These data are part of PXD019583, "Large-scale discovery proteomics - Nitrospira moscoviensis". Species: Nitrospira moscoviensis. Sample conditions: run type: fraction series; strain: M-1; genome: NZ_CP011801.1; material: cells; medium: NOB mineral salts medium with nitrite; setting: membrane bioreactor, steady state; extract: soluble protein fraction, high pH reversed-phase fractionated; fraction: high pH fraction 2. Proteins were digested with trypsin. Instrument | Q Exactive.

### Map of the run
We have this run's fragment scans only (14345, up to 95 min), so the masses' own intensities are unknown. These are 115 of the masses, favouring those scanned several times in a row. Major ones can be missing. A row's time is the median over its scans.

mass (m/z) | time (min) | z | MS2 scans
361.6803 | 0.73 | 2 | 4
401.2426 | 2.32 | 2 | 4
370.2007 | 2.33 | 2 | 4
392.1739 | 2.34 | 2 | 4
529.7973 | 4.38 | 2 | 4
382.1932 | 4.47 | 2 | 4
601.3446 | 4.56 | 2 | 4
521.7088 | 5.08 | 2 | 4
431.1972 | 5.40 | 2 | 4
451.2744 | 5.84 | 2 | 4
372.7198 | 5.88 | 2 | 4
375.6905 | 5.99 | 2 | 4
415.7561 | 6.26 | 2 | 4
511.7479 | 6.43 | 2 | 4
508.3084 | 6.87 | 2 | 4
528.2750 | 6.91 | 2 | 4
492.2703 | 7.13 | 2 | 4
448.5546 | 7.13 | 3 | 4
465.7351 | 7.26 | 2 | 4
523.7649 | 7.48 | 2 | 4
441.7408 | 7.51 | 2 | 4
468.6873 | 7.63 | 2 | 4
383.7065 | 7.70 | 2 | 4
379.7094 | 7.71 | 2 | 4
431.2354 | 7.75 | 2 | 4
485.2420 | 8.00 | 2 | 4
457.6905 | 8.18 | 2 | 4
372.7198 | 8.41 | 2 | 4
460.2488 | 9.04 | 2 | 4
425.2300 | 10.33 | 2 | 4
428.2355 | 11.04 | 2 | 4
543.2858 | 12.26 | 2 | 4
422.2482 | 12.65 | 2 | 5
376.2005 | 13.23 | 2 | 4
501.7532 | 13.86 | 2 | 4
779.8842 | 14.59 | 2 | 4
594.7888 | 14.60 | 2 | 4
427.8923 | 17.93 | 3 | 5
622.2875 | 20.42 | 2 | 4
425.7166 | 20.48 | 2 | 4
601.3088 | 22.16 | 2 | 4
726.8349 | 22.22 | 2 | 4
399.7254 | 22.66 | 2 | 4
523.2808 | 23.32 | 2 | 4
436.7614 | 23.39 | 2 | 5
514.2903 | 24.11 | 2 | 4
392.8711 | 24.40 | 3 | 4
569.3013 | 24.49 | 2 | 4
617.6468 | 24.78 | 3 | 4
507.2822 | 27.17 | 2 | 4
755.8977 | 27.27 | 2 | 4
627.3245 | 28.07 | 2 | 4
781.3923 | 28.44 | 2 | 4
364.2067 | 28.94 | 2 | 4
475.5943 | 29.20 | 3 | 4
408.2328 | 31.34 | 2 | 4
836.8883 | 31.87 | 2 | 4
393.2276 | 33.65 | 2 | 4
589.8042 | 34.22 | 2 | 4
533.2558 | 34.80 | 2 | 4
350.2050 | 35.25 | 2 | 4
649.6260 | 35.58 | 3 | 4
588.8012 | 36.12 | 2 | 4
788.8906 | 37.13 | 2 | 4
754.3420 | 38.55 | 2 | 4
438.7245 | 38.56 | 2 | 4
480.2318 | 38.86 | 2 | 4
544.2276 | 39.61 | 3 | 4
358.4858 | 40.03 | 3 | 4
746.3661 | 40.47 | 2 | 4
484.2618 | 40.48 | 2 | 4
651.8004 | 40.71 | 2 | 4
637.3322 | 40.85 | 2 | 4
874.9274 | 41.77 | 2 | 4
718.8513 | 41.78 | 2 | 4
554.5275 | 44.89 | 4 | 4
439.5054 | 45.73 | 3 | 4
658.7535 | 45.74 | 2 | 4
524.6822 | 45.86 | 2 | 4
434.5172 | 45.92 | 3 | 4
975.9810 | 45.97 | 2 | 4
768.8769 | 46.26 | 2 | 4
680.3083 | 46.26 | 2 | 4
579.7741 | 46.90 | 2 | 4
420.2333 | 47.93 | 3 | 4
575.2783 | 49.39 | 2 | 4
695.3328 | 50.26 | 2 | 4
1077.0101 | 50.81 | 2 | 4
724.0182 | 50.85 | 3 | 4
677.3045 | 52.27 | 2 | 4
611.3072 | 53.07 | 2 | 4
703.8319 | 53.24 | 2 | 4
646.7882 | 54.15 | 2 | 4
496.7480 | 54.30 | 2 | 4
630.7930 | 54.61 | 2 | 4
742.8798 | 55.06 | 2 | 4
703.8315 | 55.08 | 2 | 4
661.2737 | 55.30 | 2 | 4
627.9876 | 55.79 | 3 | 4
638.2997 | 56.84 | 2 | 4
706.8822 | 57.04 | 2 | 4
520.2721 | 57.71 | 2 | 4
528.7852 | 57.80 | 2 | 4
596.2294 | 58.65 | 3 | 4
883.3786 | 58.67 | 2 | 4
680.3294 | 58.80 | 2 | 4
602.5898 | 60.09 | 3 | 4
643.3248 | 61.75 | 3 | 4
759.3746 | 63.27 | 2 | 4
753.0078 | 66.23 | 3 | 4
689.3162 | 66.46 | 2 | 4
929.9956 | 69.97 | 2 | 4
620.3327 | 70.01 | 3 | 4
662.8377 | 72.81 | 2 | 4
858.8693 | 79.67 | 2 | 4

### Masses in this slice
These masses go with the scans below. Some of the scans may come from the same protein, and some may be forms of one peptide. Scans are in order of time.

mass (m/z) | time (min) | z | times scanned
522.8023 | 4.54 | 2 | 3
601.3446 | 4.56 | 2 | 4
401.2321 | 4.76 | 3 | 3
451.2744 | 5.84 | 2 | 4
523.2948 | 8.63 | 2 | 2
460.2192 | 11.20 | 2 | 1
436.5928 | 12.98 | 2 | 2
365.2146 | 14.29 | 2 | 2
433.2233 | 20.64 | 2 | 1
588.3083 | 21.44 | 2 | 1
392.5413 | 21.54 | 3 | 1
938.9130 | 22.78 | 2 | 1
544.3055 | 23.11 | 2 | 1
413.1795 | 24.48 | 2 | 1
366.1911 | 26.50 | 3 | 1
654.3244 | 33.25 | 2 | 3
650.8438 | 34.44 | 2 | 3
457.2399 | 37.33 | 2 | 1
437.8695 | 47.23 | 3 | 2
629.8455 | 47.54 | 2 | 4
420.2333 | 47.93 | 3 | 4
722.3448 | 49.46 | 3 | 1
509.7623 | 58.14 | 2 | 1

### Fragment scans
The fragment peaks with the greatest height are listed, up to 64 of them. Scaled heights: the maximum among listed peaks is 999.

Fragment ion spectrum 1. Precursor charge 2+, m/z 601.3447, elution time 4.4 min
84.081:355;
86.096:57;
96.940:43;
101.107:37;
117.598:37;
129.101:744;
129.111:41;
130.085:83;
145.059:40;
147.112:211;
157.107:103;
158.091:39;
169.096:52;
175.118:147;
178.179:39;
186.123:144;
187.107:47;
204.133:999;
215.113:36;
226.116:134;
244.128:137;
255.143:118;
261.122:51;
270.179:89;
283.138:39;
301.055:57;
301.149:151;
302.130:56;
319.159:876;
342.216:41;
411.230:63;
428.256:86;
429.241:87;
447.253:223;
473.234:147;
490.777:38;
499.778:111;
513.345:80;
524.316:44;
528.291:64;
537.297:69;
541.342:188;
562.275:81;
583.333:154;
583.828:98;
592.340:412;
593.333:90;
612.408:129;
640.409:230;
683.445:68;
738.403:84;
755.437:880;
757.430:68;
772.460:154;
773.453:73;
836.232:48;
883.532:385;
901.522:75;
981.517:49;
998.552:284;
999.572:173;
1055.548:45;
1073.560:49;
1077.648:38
Rank 1: RATVIVDKN[Deamidated]GK
Estimated confidence: very high, 99%
Fragment ions: 84.081 = K-NH3 immonium, 86.096 = L/I immonium, 101.107 = K immonium, 129.101 = y1-H2O, 129.111 = a1, 130.085 = y1-NH3, 147.112 = y1, 186.123 = y2-H2O, 187.107 = y2-NH3, 204.133 = y2, 244.128 = int. DK, 301.149 = y3-H2O, 302.130 = y3-NH3, 319.159 = y3, 411.230 = b4-NH3, 428.256 = b4, 429.241 = y4-H2O, 447.253 = y4, 490.777 = b9-H2O^2+, 499.778 = b9^2+, 513.345 = a5, 524.316 = b5-NH3, 528.291 = b10^2+, 541.342 = b5, 562.275 = y5, 592.340 = prec-H2O^2+, 640.409 = b6, 738.403 = b7-NH3, 755.437 = b7, 883.532 = b8, 981.517 = b9-NH3, 998.552 = b9

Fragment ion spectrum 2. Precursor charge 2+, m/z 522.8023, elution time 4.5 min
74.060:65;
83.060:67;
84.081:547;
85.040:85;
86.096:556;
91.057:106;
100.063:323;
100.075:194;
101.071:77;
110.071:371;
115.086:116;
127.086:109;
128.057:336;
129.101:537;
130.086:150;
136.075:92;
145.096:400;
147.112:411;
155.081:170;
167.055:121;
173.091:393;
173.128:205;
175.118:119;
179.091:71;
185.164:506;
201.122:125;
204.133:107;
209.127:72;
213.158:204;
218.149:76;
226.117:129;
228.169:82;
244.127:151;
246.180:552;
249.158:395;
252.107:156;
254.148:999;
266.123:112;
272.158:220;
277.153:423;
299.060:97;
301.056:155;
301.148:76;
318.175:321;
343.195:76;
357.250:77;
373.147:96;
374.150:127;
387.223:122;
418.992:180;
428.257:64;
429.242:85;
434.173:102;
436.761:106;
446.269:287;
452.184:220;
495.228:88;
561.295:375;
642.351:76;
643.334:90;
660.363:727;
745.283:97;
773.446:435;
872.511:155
Rank 1: ATVIVDKNGK
Estimated confidence: very high, 99%
Fragment ions: 74.060 = T immonium, 84.081 = K-NH3 immonium, 86.096 = L/I immonium, 129.101 = y1-H2O, 130.086 = y1-NH3, 145.096 = a2, 147.112 = y1, 155.081 = b2-H2O, 173.091 = b2, 173.128 = int. TV-CO, 185.164 = int. VI-CO, 201.122 = int. TV, 204.133 = y2, 213.158 = int. VI, 244.127 = int. DK, 254.148 = b3-H2O, 272.158 = b3, 301.148 = y3-NH3, 318.175 = y3, 343.195 = int. VDK, 387.223 = y7^2+, 428.257 = y4-H2O, 429.242 = y4-NH3, 436.761 = y8^2+, 446.269 = y4, 561.295 = y5, 642.351 = y6-H2O, 643.334 = y6-NH3, 660.363 = y6, 773.446 = y7, 872.511 = y8

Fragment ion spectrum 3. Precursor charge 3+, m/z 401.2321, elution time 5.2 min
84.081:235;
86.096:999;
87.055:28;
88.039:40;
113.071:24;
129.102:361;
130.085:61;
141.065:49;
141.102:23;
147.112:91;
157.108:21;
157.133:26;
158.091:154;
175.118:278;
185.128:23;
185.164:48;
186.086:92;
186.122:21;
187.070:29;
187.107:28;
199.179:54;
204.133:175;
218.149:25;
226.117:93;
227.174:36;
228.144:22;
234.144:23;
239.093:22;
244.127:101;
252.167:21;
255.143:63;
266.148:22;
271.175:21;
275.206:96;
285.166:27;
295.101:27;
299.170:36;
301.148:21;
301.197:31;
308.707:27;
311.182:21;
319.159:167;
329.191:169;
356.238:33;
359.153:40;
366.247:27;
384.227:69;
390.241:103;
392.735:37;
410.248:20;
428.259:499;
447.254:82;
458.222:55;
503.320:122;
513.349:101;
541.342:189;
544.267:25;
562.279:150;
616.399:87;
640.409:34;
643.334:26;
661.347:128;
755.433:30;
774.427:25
The same neutral mass as scan 1, in a different charge state. Shared peaks include that scan's b5, b6, b7, y1, y2, y3, y4 and y5.
Rank 1: RATVIVDKN[Deamidated]GK
Estimated confidence: very high, 99%
Fragment ions: 84.081 = K-NH3 immonium, 86.096 = L/I immonium, 88.039 = D immonium, 129.102 = y1-H2O, 130.085 = y1-NH3, 147.112 = y1, 186.122 = y2-H2O, 187.107 = y2-NH3, 204.133 = y2, 228.144 = b2, 244.127 = int. DK, 271.175 = b5^2+, 301.148 = y3-H2O, 301.197 = a3, 311.182 = b3-H2O, 319.159 = y3, 329.191 = b3, 359.153 = int. DKN[Deamidated], 410.248 = b4-H2O, 428.259 = b4, 447.254 = y4, 458.222 = int. VDKN[Deamidated], 513.349 = a5, 541.342 = b5, 544.267 = y5-H2O, 562.279 = y5, 640.409 = b6, 643.334 = y6-H2O, 661.347 = y6, 755.433 = b7, 774.427 = y7

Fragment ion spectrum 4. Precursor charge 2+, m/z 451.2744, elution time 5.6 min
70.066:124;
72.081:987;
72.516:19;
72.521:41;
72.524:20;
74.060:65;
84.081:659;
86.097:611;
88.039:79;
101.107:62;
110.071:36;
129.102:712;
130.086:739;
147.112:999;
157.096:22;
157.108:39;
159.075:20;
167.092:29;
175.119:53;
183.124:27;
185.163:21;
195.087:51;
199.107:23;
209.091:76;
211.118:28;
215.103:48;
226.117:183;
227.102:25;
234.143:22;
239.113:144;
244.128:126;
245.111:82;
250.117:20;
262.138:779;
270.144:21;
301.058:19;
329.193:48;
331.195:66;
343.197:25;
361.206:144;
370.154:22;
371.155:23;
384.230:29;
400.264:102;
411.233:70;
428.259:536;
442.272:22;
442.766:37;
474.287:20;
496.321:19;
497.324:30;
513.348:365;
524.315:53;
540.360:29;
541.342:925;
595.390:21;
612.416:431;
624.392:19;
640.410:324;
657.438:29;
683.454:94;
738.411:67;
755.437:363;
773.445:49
Compared with scan 3, this peptide measures about 300.14 Da lighter. Shared peaks include that scan's b3, b4, b5, b6, b7 and y1. Moved by the same mass: scan 3's y5 to 262.138 (y2 here), y6 to 361.206 (y3 here), y7 to 474.287 (y4 here).
Rank 1: RATVIVDK
Estimated confidence: very high, 99%
Fragment ions: 72.081 = V immonium, 74.060 = T immonium, 84.081 = K-NH3 immonium, 86.097 = L/I immonium, 88.039 = D immonium, 101.107 = K immonium, 129.102 = y1-H2O, 130.086 = y1-NH3, 147.112 = y1, 211.118 = b2-NH3, 215.103 = int. VD, 244.128 = y2-H2O, 245.111 = y2-NH3, 262.138 = y2, 329.193 = b3, 343.197 = y3-H2O, 361.206 = y3, 400.264 = a4, 411.233 = b4-NH3, 428.259 = b4, 442.272 = prec-H2O^2+, 474.287 = y4, 513.348 = a5, 524.315 = b5-NH3, 541.342 = b5, 612.416 = a6, 640.410 = b6, 738.411 = b7-NH3, 755.437 = b7

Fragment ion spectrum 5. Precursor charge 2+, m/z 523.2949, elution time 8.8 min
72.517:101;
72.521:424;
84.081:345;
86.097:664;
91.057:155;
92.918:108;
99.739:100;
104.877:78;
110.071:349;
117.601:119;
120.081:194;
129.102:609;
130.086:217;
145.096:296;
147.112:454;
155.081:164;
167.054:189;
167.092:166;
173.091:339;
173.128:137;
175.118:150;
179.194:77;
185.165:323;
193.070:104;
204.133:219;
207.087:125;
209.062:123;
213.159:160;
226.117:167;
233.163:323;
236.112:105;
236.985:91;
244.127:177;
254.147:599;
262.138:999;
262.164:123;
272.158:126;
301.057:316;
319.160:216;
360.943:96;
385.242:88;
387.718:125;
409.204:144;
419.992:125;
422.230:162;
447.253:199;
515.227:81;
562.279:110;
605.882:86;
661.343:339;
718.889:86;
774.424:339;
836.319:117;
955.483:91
Compared with scan 2, this peptide measures about 0.99 Da heavier. The peaks in common include that scan's b2, b3, y1 and y2. Moved by the same mass: that scan's y3 to 319.160, y4 to 447.253, y5 to 562.279, y6 to 661.343, y7 to 774.424.
Rank 1: ATVIVDKN[Deamidated]GK
Estimated confidence: very high, 99%
Fragment ions: 84.081 = K-NH3 immonium, 86.097 = L/I immonium, 129.102 = y1-H2O, 130.086 = y1-NH3, 145.096 = a2, 147.112 = y1, 155.081 = b2-H2O, 173.091 = b2, 204.133 = y2, 254.147 = b3-H2O, 272.158 = b3, 319.160 = y3, 385.242 = b4, 387.718 = y7^2+, 447.253 = y4, 562.279 = y5, 661.343 = y6, 774.424 = y7

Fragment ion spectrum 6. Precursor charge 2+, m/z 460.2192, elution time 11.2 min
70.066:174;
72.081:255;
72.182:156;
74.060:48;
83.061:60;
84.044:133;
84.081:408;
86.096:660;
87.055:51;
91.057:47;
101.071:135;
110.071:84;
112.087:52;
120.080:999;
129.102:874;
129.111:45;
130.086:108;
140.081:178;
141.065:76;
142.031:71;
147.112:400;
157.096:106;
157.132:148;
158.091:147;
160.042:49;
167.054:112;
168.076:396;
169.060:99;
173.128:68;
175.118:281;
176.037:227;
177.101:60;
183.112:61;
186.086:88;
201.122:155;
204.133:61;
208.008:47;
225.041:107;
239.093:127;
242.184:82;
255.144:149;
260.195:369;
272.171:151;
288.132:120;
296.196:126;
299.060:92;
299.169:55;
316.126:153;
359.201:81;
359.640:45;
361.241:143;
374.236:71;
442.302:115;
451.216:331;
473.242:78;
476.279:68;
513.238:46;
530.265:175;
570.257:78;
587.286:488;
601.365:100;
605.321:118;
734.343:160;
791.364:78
Rank 1: QGFGGNSPR
Estimated confidence: very high, 99%
Fragment ions: 70.066 = P immonium, 84.044 = Q-NH3 immonium, 87.055 = N immonium, 101.071 = a1, 112.087 = R-NH3 immonium, 120.080 = F immonium, 129.111 = R immonium, 158.091 = a2, 168.076 = b2-H2O, 169.060 = b2-NH3, 175.118 = y1, 186.086 = b2, 255.144 = y2-NH3, 272.171 = y2, 316.126 = b3-NH3, 359.201 = y3, 451.216 = prec-H2O^2+, 473.242 = y4, 513.238 = y5-NH3, 530.265 = y5, 570.257 = y6-NH3, 587.286 = y6

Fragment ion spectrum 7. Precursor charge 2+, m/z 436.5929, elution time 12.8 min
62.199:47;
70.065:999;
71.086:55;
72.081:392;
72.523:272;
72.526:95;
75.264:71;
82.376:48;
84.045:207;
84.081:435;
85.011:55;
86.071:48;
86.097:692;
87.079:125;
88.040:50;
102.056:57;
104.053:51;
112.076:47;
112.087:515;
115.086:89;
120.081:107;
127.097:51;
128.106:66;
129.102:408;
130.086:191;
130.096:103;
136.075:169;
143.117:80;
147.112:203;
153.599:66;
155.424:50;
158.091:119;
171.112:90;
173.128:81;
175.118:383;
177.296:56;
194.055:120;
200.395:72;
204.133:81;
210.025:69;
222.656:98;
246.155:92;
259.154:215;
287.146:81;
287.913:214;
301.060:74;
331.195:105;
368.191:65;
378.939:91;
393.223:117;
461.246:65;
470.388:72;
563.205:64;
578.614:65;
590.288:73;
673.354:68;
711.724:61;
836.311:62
Rank 1: not identified

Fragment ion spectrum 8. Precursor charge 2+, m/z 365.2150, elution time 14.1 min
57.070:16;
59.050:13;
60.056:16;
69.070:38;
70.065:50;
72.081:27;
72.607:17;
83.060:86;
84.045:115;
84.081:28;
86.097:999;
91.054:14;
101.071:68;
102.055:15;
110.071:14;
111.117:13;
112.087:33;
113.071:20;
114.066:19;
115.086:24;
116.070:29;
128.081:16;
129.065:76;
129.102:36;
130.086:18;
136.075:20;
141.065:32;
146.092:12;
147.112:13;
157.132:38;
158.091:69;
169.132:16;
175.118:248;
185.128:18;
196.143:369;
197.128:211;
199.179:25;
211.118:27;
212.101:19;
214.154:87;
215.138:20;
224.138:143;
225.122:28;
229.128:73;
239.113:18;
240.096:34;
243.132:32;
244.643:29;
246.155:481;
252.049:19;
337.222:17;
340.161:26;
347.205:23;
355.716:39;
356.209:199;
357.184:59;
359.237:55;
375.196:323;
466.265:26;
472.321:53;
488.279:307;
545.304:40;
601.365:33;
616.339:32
Rank 1: IAGELAR
Estimated confidence: very high, 99%
Fragment ions: 84.045 = E-H2O immonium, 86.097 = L/I immonium, 101.071 = int. AG-CO, 102.055 = E immonium, 112.087 = R-NH3 immonium, 129.065 = int. AG, 157.132 = a2, 158.091 = y1-NH3, 175.118 = y1, 185.128 = b2, 214.154 = a3, 215.138 = int. EL-CO, 224.138 = b3-H2O, 225.122 = int. EL-H2O, 229.128 = y2-NH3, 243.132 = int. EL, 244.643 = y4^2+, 246.155 = y2, 356.209 = prec-H2O^2+, 359.237 = y3, 466.265 = b5-H2O, 488.279 = y4, 545.304 = y5, 616.339 = y6

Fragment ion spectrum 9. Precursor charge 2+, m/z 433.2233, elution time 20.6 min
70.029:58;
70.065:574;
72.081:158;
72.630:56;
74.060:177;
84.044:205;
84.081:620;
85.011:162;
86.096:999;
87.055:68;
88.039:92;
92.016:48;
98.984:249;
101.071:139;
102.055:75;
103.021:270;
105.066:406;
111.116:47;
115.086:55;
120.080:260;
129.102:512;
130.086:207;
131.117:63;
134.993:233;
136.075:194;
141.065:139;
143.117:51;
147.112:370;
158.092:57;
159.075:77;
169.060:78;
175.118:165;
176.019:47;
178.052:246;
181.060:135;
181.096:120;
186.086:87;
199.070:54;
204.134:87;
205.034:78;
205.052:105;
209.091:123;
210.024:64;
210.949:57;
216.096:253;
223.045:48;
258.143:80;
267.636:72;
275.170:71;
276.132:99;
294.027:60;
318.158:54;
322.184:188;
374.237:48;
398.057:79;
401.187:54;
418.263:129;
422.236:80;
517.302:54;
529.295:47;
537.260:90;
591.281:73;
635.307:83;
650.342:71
Rank 1: SQIDFQK
Estimated confidence: very high, 99%
Fragment ions: 84.044 = Q-NH3 immonium, 84.081 = K-NH3 immonium, 86.096 = L/I immonium, 88.039 = D immonium, 101.071 = Q immonium, 120.080 = F immonium, 129.102 = y1-H2O, 130.086 = y1-NH3, 147.112 = y1, 199.070 = b2-NH3, 216.096 = b2, 258.143 = y2-NH3, 275.170 = y2, 422.236 = y3, 537.260 = y4, 591.281 = b5, 650.342 = y5

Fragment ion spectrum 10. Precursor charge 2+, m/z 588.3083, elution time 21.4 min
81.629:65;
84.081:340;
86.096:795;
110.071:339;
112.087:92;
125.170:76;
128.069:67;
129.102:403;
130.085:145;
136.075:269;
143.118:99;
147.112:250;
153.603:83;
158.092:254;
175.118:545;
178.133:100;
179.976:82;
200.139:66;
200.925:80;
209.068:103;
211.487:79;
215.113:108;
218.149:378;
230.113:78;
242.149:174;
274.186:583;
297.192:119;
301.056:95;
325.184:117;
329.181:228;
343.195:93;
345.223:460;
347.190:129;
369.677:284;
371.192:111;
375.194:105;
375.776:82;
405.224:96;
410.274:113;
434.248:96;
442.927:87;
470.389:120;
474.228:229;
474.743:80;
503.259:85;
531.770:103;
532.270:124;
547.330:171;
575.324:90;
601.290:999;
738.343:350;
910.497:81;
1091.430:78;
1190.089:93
Rank 1: LGGPLHPEAER
Estimated confidence: very high, 99%
Fragment ions: 86.096 = L/I immonium, 110.071 = H immonium, 112.087 = R-NH3 immonium, 143.118 = a2, 158.092 = y1-NH3, 175.118 = y1, 200.139 = a3, 297.192 = a4, 325.184 = b4, 369.677 = y6^2+, 375.194 = y3, 405.224 = int. GPLH, 474.743 = y8^2+, 503.259 = y9^2+, 531.770 = y10^2+, 532.270 = y10^2+ isotope, 547.330 = a6, 575.324 = b6, 601.290 = y5, 738.343 = y6

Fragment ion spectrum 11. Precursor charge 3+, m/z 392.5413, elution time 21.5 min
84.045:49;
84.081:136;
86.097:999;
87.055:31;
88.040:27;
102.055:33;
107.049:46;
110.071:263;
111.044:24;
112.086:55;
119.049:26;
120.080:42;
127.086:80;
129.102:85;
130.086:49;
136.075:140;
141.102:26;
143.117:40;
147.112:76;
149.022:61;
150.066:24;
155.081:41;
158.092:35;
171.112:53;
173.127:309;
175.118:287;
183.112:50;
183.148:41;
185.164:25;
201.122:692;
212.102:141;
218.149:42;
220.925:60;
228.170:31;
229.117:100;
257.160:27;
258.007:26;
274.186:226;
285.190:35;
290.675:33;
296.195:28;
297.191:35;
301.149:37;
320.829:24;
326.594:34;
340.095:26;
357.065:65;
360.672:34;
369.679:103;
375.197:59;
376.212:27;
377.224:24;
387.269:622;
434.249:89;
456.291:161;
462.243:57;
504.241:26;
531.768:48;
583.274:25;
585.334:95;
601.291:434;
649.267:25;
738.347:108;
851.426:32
Same neutral mass as scan 10, in a different charge state and at about the same time. The peaks in common include scan 10's y1, y3, y5, y6, y6^2+ and y10^2+.
Rank 1: LGGPLHPEAER
Estimated confidence: very high, 99%
Fragment ions: 84.045 = E-H2O immonium, 86.097 = L/I immonium, 102.055 = E immonium, 110.071 = H immonium, 112.086 = R-NH3 immonium, 143.117 = a2, 158.092 = y1-NH3, 171.112 = b2, 175.118 = y1, 212.102 = int. GGP, 301.149 = y5^2+, 360.672 = y6-H2O^2+, 369.679 = y6^2+, 375.197 = y3, 504.241 = y4, 531.768 = y10^2+, 601.291 = y5, 738.347 = y6, 851.426 = y7

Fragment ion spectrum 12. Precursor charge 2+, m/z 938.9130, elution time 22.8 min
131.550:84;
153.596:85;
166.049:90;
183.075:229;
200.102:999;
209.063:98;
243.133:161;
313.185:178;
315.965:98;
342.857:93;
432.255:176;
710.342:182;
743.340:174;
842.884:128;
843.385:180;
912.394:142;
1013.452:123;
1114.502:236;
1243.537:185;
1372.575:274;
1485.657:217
Rank 1: not identified

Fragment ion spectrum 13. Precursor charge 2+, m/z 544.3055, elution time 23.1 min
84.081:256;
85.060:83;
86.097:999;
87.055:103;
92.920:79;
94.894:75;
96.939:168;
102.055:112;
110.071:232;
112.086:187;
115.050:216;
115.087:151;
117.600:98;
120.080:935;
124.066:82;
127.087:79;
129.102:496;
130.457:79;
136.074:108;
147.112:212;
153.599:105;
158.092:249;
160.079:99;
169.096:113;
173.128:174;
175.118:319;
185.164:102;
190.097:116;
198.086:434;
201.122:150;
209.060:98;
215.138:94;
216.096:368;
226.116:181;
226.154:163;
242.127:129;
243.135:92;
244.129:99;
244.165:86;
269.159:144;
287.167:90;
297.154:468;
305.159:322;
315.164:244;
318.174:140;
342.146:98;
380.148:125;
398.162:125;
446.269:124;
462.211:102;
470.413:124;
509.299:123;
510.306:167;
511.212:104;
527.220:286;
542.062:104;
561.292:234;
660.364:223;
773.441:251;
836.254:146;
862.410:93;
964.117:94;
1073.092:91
Relative to scan 2, this peptide measures about 43.01 Da heavier. Shared peaks include that scan's y1, y3, y4, y5, y6 and y7. Shifted by that mass: that scan's b2 to 216.096, b3 to 315.164.
Rank 1: [Carbamyl]-ATVIVDKNGK
Estimated confidence: moderate, 80%
Lower-ranked matches: none of these - very low, 20%
Fragment ions: 84.081 = K-NH3 immonium, 86.097 = L/I immonium, 87.055 = a1, 115.050 = b1, 129.102 = y1-H2O, 147.112 = y1, 198.086 = b2-H2O, 216.096 = b2, 287.167 = a3, 297.154 = b3-H2O, 315.164 = b3, 318.174 = y3, 446.269 = y4, 509.299 = b5-H2O, 561.292 = y5, 660.364 = y6, 773.441 = y7

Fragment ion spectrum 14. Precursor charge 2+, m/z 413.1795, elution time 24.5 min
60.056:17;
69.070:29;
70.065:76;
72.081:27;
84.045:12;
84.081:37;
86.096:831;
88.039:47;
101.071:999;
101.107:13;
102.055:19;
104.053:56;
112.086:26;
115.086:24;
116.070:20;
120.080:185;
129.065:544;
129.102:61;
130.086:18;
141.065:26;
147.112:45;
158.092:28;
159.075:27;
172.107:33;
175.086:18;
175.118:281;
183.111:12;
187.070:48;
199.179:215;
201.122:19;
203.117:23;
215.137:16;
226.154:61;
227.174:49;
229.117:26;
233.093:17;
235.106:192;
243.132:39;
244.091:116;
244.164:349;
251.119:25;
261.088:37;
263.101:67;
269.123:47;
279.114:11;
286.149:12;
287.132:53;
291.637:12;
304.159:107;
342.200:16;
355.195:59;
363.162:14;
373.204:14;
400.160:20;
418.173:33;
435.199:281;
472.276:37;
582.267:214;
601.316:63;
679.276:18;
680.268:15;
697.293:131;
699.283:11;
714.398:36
Rank 1: GADFMER
Estimated confidence: very high, 99%
Fragment ions: 84.045 = E-H2O immonium, 88.039 = D immonium, 101.071 = a2, 102.055 = E immonium, 104.053 = M immonium, 112.086 = R-NH3 immonium, 120.080 = F immonium, 129.065 = b2, 158.092 = y1-NH3, 159.075 = int. AD-CO, 175.118 = y1, 187.070 = int. AD, 233.093 = int. ME-CO, 235.106 = int. DF-CO, 244.091 = b3, 251.119 = int. FM-CO, 261.088 = int. ME, 263.101 = int. DF, 279.114 = int. FM, 286.149 = y2-H2O, 287.132 = y2-NH3, 291.637 = y4^2+, 304.159 = y2, 418.173 = y3-NH3, 435.199 = y3, 582.267 = y4, 680.268 = y5-NH3, 697.293 = y5

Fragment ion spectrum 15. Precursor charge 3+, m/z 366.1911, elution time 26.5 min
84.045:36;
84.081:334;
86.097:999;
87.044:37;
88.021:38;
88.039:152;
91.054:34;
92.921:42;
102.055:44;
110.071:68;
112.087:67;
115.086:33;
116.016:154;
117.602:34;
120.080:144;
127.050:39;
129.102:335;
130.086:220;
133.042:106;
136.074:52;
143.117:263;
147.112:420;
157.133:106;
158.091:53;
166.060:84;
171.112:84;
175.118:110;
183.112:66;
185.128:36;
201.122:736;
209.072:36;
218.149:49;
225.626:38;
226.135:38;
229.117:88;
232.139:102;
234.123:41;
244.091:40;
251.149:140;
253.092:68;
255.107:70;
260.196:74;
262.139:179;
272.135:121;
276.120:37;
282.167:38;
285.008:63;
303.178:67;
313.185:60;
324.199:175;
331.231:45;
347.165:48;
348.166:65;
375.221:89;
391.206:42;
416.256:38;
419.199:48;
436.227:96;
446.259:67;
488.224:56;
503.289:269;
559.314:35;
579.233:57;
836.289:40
Rank 1: IHDLDGDALK
Estimated confidence: high, 95%
Fragment ions: 84.081 = K-NH3 immonium, 86.097 = L/I immonium, 88.039 = D immonium, 110.071 = H immonium, 129.102 = y1-H2O, 130.086 = y1-NH3, 147.112 = y1, 244.091 = int. GDA, 251.149 = b2, 260.196 = y2, 331.231 = y3, 348.166 = b3-H2O, 446.259 = y4

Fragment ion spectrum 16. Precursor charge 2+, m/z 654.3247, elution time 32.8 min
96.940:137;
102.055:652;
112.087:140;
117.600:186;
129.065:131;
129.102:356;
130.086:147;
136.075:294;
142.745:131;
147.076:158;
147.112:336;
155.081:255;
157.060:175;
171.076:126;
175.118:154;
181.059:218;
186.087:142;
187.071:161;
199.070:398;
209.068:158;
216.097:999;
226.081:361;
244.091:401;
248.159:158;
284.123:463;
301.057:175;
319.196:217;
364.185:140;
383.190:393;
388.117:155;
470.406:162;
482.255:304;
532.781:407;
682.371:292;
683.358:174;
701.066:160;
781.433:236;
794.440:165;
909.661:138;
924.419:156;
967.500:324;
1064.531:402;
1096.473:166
Rank 1: NEPGEVTVYATK
Estimated confidence: very high, 99%
Fragment ions: 102.055 = E immonium, 129.102 = y1-H2O, 130.086 = y1-NH3, 136.075 = Y immonium, 147.112 = y1, 155.081 = int. PG, 187.071 = int. GE, 216.097 = a2, 226.081 = b2-H2O, 244.091 = b2, 248.159 = y2, 284.123 = int. EPG, 319.196 = y3, 364.185 = int. TVY, 383.190 = int. PGEV, 482.255 = y4, 532.781 = y10^2+, 682.371 = y6, 781.433 = y7, 967.500 = y9

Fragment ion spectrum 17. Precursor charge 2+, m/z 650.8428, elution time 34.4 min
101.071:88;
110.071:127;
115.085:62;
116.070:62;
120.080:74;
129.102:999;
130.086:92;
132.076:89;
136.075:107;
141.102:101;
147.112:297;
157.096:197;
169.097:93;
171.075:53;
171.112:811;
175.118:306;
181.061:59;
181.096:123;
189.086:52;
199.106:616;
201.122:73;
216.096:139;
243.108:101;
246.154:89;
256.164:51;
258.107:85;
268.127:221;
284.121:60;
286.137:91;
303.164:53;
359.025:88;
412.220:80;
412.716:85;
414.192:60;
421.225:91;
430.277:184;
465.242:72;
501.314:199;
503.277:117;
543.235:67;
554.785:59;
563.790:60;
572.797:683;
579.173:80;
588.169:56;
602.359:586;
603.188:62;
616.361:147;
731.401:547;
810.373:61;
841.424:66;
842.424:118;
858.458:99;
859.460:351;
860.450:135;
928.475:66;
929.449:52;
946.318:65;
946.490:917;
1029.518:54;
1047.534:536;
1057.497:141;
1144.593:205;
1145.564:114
Rank 1: GVPTSQETAALAR
Estimated confidence: very high, 99%
Fragment ions: 101.071 = Q immonium, 129.102 = a2, 157.096 = b2, 171.075 = int. TS-H2O, 171.112 = int. PT-CO, 175.118 = y1, 181.096 = int. PT-H2O, 189.086 = int. TS, 199.106 = int. PT, 216.096 = int. SQ, 246.154 = y2, 256.164 = int. AAL, 258.107 = int. QE, 268.127 = int. PTS-H2O, 286.137 = int. PTS, 421.225 = y8-H2O^2+, 430.277 = y4, 465.242 = y9-NH3^2+, 501.314 = y5, 543.235 = int. PTSQE, 563.790 = y11-H2O^2+, 572.797 = y11^2+, 602.359 = y6, 731.401 = y7, 842.424 = y8-NH3, 859.460 = y8, 928.475 = y9-H2O, 946.490 = y9, 1029.518 = y10-H2O, 1047.534 = y10, 1144.593 = y11

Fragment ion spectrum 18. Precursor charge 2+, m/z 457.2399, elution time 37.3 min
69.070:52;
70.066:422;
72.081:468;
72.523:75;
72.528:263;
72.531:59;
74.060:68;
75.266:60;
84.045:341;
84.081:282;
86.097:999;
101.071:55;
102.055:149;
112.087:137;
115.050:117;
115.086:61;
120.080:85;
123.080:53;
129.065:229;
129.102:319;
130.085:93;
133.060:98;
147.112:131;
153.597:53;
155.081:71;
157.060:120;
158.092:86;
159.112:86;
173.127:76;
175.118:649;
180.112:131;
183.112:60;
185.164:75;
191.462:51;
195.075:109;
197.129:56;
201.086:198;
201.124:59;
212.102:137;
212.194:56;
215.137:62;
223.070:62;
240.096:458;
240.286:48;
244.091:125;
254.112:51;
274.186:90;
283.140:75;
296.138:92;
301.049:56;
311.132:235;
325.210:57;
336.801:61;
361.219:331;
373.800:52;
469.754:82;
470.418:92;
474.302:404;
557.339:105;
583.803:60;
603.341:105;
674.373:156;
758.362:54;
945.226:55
Rank 1: [Gln->pyro-Glu]-QQAELSVR
Estimated confidence: very high, 99%
Fragment ions: 72.081 = V immonium, 84.045 = a1, 86.097 = L/I immonium, 101.071 = Q immonium, 102.055 = E immonium, 112.087 = R-NH3 immonium, 158.092 = y1-NH3, 173.127 = int. LS-CO, 175.118 = y1, 183.112 = int. LS-H2O, 201.086 = int. AE, 201.124 = int. LS, 212.102 = a2, 223.070 = b2-NH3, 240.096 = b2, 274.186 = y2, 283.140 = a3, 311.132 = b3, 361.219 = y3, 474.302 = y4, 603.341 = y5, 674.373 = y6

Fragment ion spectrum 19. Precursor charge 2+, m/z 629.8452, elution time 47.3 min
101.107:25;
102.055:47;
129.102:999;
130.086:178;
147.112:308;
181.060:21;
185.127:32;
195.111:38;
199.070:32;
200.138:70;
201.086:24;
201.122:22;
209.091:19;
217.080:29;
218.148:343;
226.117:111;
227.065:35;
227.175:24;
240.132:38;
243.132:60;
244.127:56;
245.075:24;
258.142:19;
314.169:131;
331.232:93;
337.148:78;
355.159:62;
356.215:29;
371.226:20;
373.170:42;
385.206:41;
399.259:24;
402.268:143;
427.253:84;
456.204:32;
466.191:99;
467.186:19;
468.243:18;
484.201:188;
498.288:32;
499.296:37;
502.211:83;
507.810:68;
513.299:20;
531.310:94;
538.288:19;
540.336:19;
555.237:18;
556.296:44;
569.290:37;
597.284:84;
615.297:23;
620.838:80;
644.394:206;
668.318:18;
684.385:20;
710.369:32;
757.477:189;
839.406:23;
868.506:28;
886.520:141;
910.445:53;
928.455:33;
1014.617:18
Rank 1: EDKEILEALAK
Estimated confidence: very high, 99%
Fragment ions: 101.107 = K immonium, 102.055 = a1, 129.102 = y1-H2O, 130.086 = y1-NH3, 147.112 = y1, 185.127 = int. AL, 200.138 = y2-H2O, 201.086 = int. EA, 201.122 = y2-NH3, 217.080 = a2, 218.148 = y2, 227.065 = b2-H2O, 227.175 = int. IL, 240.132 = int. KE-H2O, 243.132 = int. EI, 244.127 = int. DK, 245.075 = b2, 258.142 = int. KE, 314.169 = int. LEA, 331.232 = y3, 355.159 = b3-H2O, 356.215 = int. EIL, 371.226 = int. KEI, 373.170 = b3, 385.206 = int. EALA, 402.268 = y4, 427.253 = int. ILEA, 484.201 = b4-H2O, 499.296 = y9-NH3^2+, 502.211 = b4, 507.810 = y9^2+, 513.299 = y5-H2O, 531.310 = y5, 597.284 = b5-H2O, 615.297 = b5, 620.838 = prec-H2O^2+, 644.394 = y6, 710.369 = b6-H2O, 757.477 = y7, 839.406 = b7-H2O, 868.506 = y8-H2O, 886.520 = y8, 910.445 = b8-H2O, 928.455 = b8, 1014.617 = y9

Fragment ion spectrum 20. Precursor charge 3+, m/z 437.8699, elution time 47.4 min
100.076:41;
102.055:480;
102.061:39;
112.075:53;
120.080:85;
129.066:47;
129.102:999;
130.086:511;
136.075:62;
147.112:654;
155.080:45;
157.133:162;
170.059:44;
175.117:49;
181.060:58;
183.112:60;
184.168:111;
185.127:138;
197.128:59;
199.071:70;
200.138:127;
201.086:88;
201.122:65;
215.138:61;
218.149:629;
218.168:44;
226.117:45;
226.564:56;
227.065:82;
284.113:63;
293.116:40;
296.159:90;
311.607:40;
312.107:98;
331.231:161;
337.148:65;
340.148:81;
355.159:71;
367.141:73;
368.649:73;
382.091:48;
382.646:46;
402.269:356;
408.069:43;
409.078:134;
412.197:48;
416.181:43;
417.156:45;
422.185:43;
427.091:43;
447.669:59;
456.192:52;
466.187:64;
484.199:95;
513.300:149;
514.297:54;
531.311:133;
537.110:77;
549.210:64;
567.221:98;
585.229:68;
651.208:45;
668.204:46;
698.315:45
Compared with scan 19, this peptide measures about 52.91 Da heavier. Recurring here: that scan's y1, y2, y3, y4 and y5. Moved by the same mass: scan 19's b5 to 668.204.
Rank 1: EDKEILEALAK with an iron(III) ion in place of three protons (+52.911 Da); the site is not settled
Estimated confidence: high, 90%
Fragment ions: 102.055 = E immonium, 129.102 = y1-H2O, 130.086 = y1-NH3, 147.112 = y1, 200.138 = y2-H2O, 201.122 = y2-NH3, 218.149 = y2, 331.231 = y3, 402.269 = y4, 408.069 = b3-H2O, 513.300 = y5-H2O, 531.311 = y5, 537.110 = b4-H2O, 668.204 = b5

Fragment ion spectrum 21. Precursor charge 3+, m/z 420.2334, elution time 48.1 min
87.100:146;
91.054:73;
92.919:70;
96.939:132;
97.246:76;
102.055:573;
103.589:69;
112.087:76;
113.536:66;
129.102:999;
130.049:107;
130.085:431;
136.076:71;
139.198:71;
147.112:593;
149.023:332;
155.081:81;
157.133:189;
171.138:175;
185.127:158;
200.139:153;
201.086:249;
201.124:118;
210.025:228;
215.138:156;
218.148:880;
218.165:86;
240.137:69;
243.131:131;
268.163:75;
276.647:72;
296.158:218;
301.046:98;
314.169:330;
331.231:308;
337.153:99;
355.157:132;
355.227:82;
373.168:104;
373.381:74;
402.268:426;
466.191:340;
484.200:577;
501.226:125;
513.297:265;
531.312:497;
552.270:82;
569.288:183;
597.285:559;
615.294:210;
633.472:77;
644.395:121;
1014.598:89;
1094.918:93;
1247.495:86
Same neutral mass as scan 19, in a different charge state. Recurring here: scan 19's b3, b5, y1, y2, y3, y4, y5 and y6.
Rank 1: EDKEILEALAK
Estimated confidence: very high, 99%
Fragment ions: 102.055 = a1, 129.102 = y1-H2O, 130.085 = y1-NH3, 147.112 = y1, 157.133 = int. AL-CO, 185.127 = int. AL, 200.139 = y2-H2O, 201.086 = int. EA, 201.124 = y2-NH3, 215.138 = int. EI-CO, 218.148 = y2, 243.131 = int. EI, 296.158 = int. LEA-H2O, 314.169 = int. LEA, 331.231 = y3, 355.157 = b3-H2O, 373.168 = b3, 402.268 = y4, 484.200 = b4-H2O, 513.297 = y5-H2O, 531.312 = y5, 597.285 = b5-H2O, 615.294 = b5, 644.395 = y6

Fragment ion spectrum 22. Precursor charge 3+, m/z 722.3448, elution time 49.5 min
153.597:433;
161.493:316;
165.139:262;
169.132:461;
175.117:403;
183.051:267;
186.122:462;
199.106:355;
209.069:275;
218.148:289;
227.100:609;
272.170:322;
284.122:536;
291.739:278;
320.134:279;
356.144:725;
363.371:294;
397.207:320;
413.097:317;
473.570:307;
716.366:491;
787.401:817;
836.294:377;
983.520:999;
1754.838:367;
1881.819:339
Rank 1: MNGQPDALPEEPVAQQTSPR
Estimated confidence: high, 90%
Fragment ions: 175.117 = y1, 272.170 = y2, 284.122 = int. PDA, 356.144 = int. PEE, 397.207 = int. PDAL, 716.366 = y6, 787.401 = y7, 983.520 = y9

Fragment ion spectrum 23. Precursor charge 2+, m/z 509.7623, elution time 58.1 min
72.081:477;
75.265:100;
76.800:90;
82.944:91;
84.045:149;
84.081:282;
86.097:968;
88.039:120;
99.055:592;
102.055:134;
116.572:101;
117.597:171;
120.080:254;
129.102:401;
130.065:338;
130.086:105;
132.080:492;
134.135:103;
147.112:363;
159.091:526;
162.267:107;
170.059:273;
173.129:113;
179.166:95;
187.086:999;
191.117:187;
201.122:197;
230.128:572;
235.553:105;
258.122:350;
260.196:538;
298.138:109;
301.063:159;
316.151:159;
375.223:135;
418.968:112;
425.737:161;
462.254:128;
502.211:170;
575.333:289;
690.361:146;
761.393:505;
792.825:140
Rank 1: AWADSLDLK
Estimated confidence: very high, 99%
Fragment ions: 84.081 = K-NH3 immonium, 86.097 = L/I immonium, 88.039 = D immonium, 129.102 = y1-H2O, 130.086 = y1-NH3, 147.112 = y1, 159.091 = W immonium, 230.128 = a2, 258.122 = b2, 260.196 = y2, 298.138 = int. DSL-H2O, 316.151 = int. DSL, 375.223 = y3, 575.333 = y5, 690.361 = y6, 761.393 = y7

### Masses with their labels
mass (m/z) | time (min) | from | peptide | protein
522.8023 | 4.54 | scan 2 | ATVIVDKNGK | bcp2
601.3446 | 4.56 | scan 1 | RATVIVDKN[Deamidated]GK | bcp2
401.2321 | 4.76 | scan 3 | RATVIVDKN[Deamidated]GK | bcp2
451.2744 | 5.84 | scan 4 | RATVIVDK | bcp2
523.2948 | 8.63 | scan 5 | ATVIVDKN[Deamidated]GK | bcp2
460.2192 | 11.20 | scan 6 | QGFGGNSPR | GspL periplasmic domain-containing protein (A0A0K2GC50)
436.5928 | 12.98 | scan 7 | unknown | -
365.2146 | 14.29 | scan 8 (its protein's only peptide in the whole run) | IAGELAR | Carbamoyltransferase (A0A0K2GGI8) (rests on one peptide)
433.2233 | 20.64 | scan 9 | SQIDFQK | Putative Cytochrome c biogenesis protein, ResB-like (A0A0K2G842)
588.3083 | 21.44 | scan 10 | LGGPLHPEAER | Uncharacterized protein (A0A0K2G6Z1)
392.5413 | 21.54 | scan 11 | LGGPLHPEAER | Uncharacterized protein (A0A0K2G6Z1)
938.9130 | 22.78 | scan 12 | unknown | -
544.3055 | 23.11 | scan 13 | [Carbamyl]-ATVIVDKNGK (uncertain) | bcp2, if the peptide is right
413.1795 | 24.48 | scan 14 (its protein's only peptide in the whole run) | GADFMER | nuoC (rests on one peptide)
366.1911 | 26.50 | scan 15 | IHDLDGDALK | Uncharacterized protein (A0A0K2G6Z1)
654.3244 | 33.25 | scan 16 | NEPGEVTVYATK | Putative Cytochrome c biogenesis protein, ResB-like (A0A0K2G842)
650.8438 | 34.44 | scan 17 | GVPTSQETAALAR | rpiA
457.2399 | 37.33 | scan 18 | [Gln->pyro-Glu]-QQAELSVR | Putative Cytochrome c biogenesis protein, ResB-like (A0A0K2G842)
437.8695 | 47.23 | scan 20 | EDKEILEALAK with an iron(III) ion in place of three protons (+52.911 Da); the site is not settled | bcp2
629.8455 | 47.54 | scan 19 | EDKEILEALAK | bcp2
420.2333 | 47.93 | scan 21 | EDKEILEALAK | bcp2
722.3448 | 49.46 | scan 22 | MNGQPDALPEEPVAQQTSPR | Putative Cytochrome c biogenesis protein, ResB-like (A0A0K2G842)
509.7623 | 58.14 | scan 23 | AWADSLDLK | bcp2

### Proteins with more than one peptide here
- Scans 1, 2, 3, 4, 5, 19, 20, 21 and 23: 5 peptides of Peroxiredoxin (bcp2, A0A0K2GIB3). These scans cover residues 85-93, 120-130 and 144-154 of its 156 residues. Scan 13 may belong here too.
- Scans 9, 16, 18 and 22: 4 peptides of Putative Cytochrome c biogenesis protein, ResB-like (NITMOv2_0705, A0A0K2G842). These scans cover residues 1-20, 135-142, 167-178 and 458-464 of its 478 residues.
- Scans 10, 11 and 15: 2 peptides of Uncharacterized protein (NITMOv2_0261, A0A0K2G6Z1). These scans cover residues 73-82 and 185-195 of its 425 residues.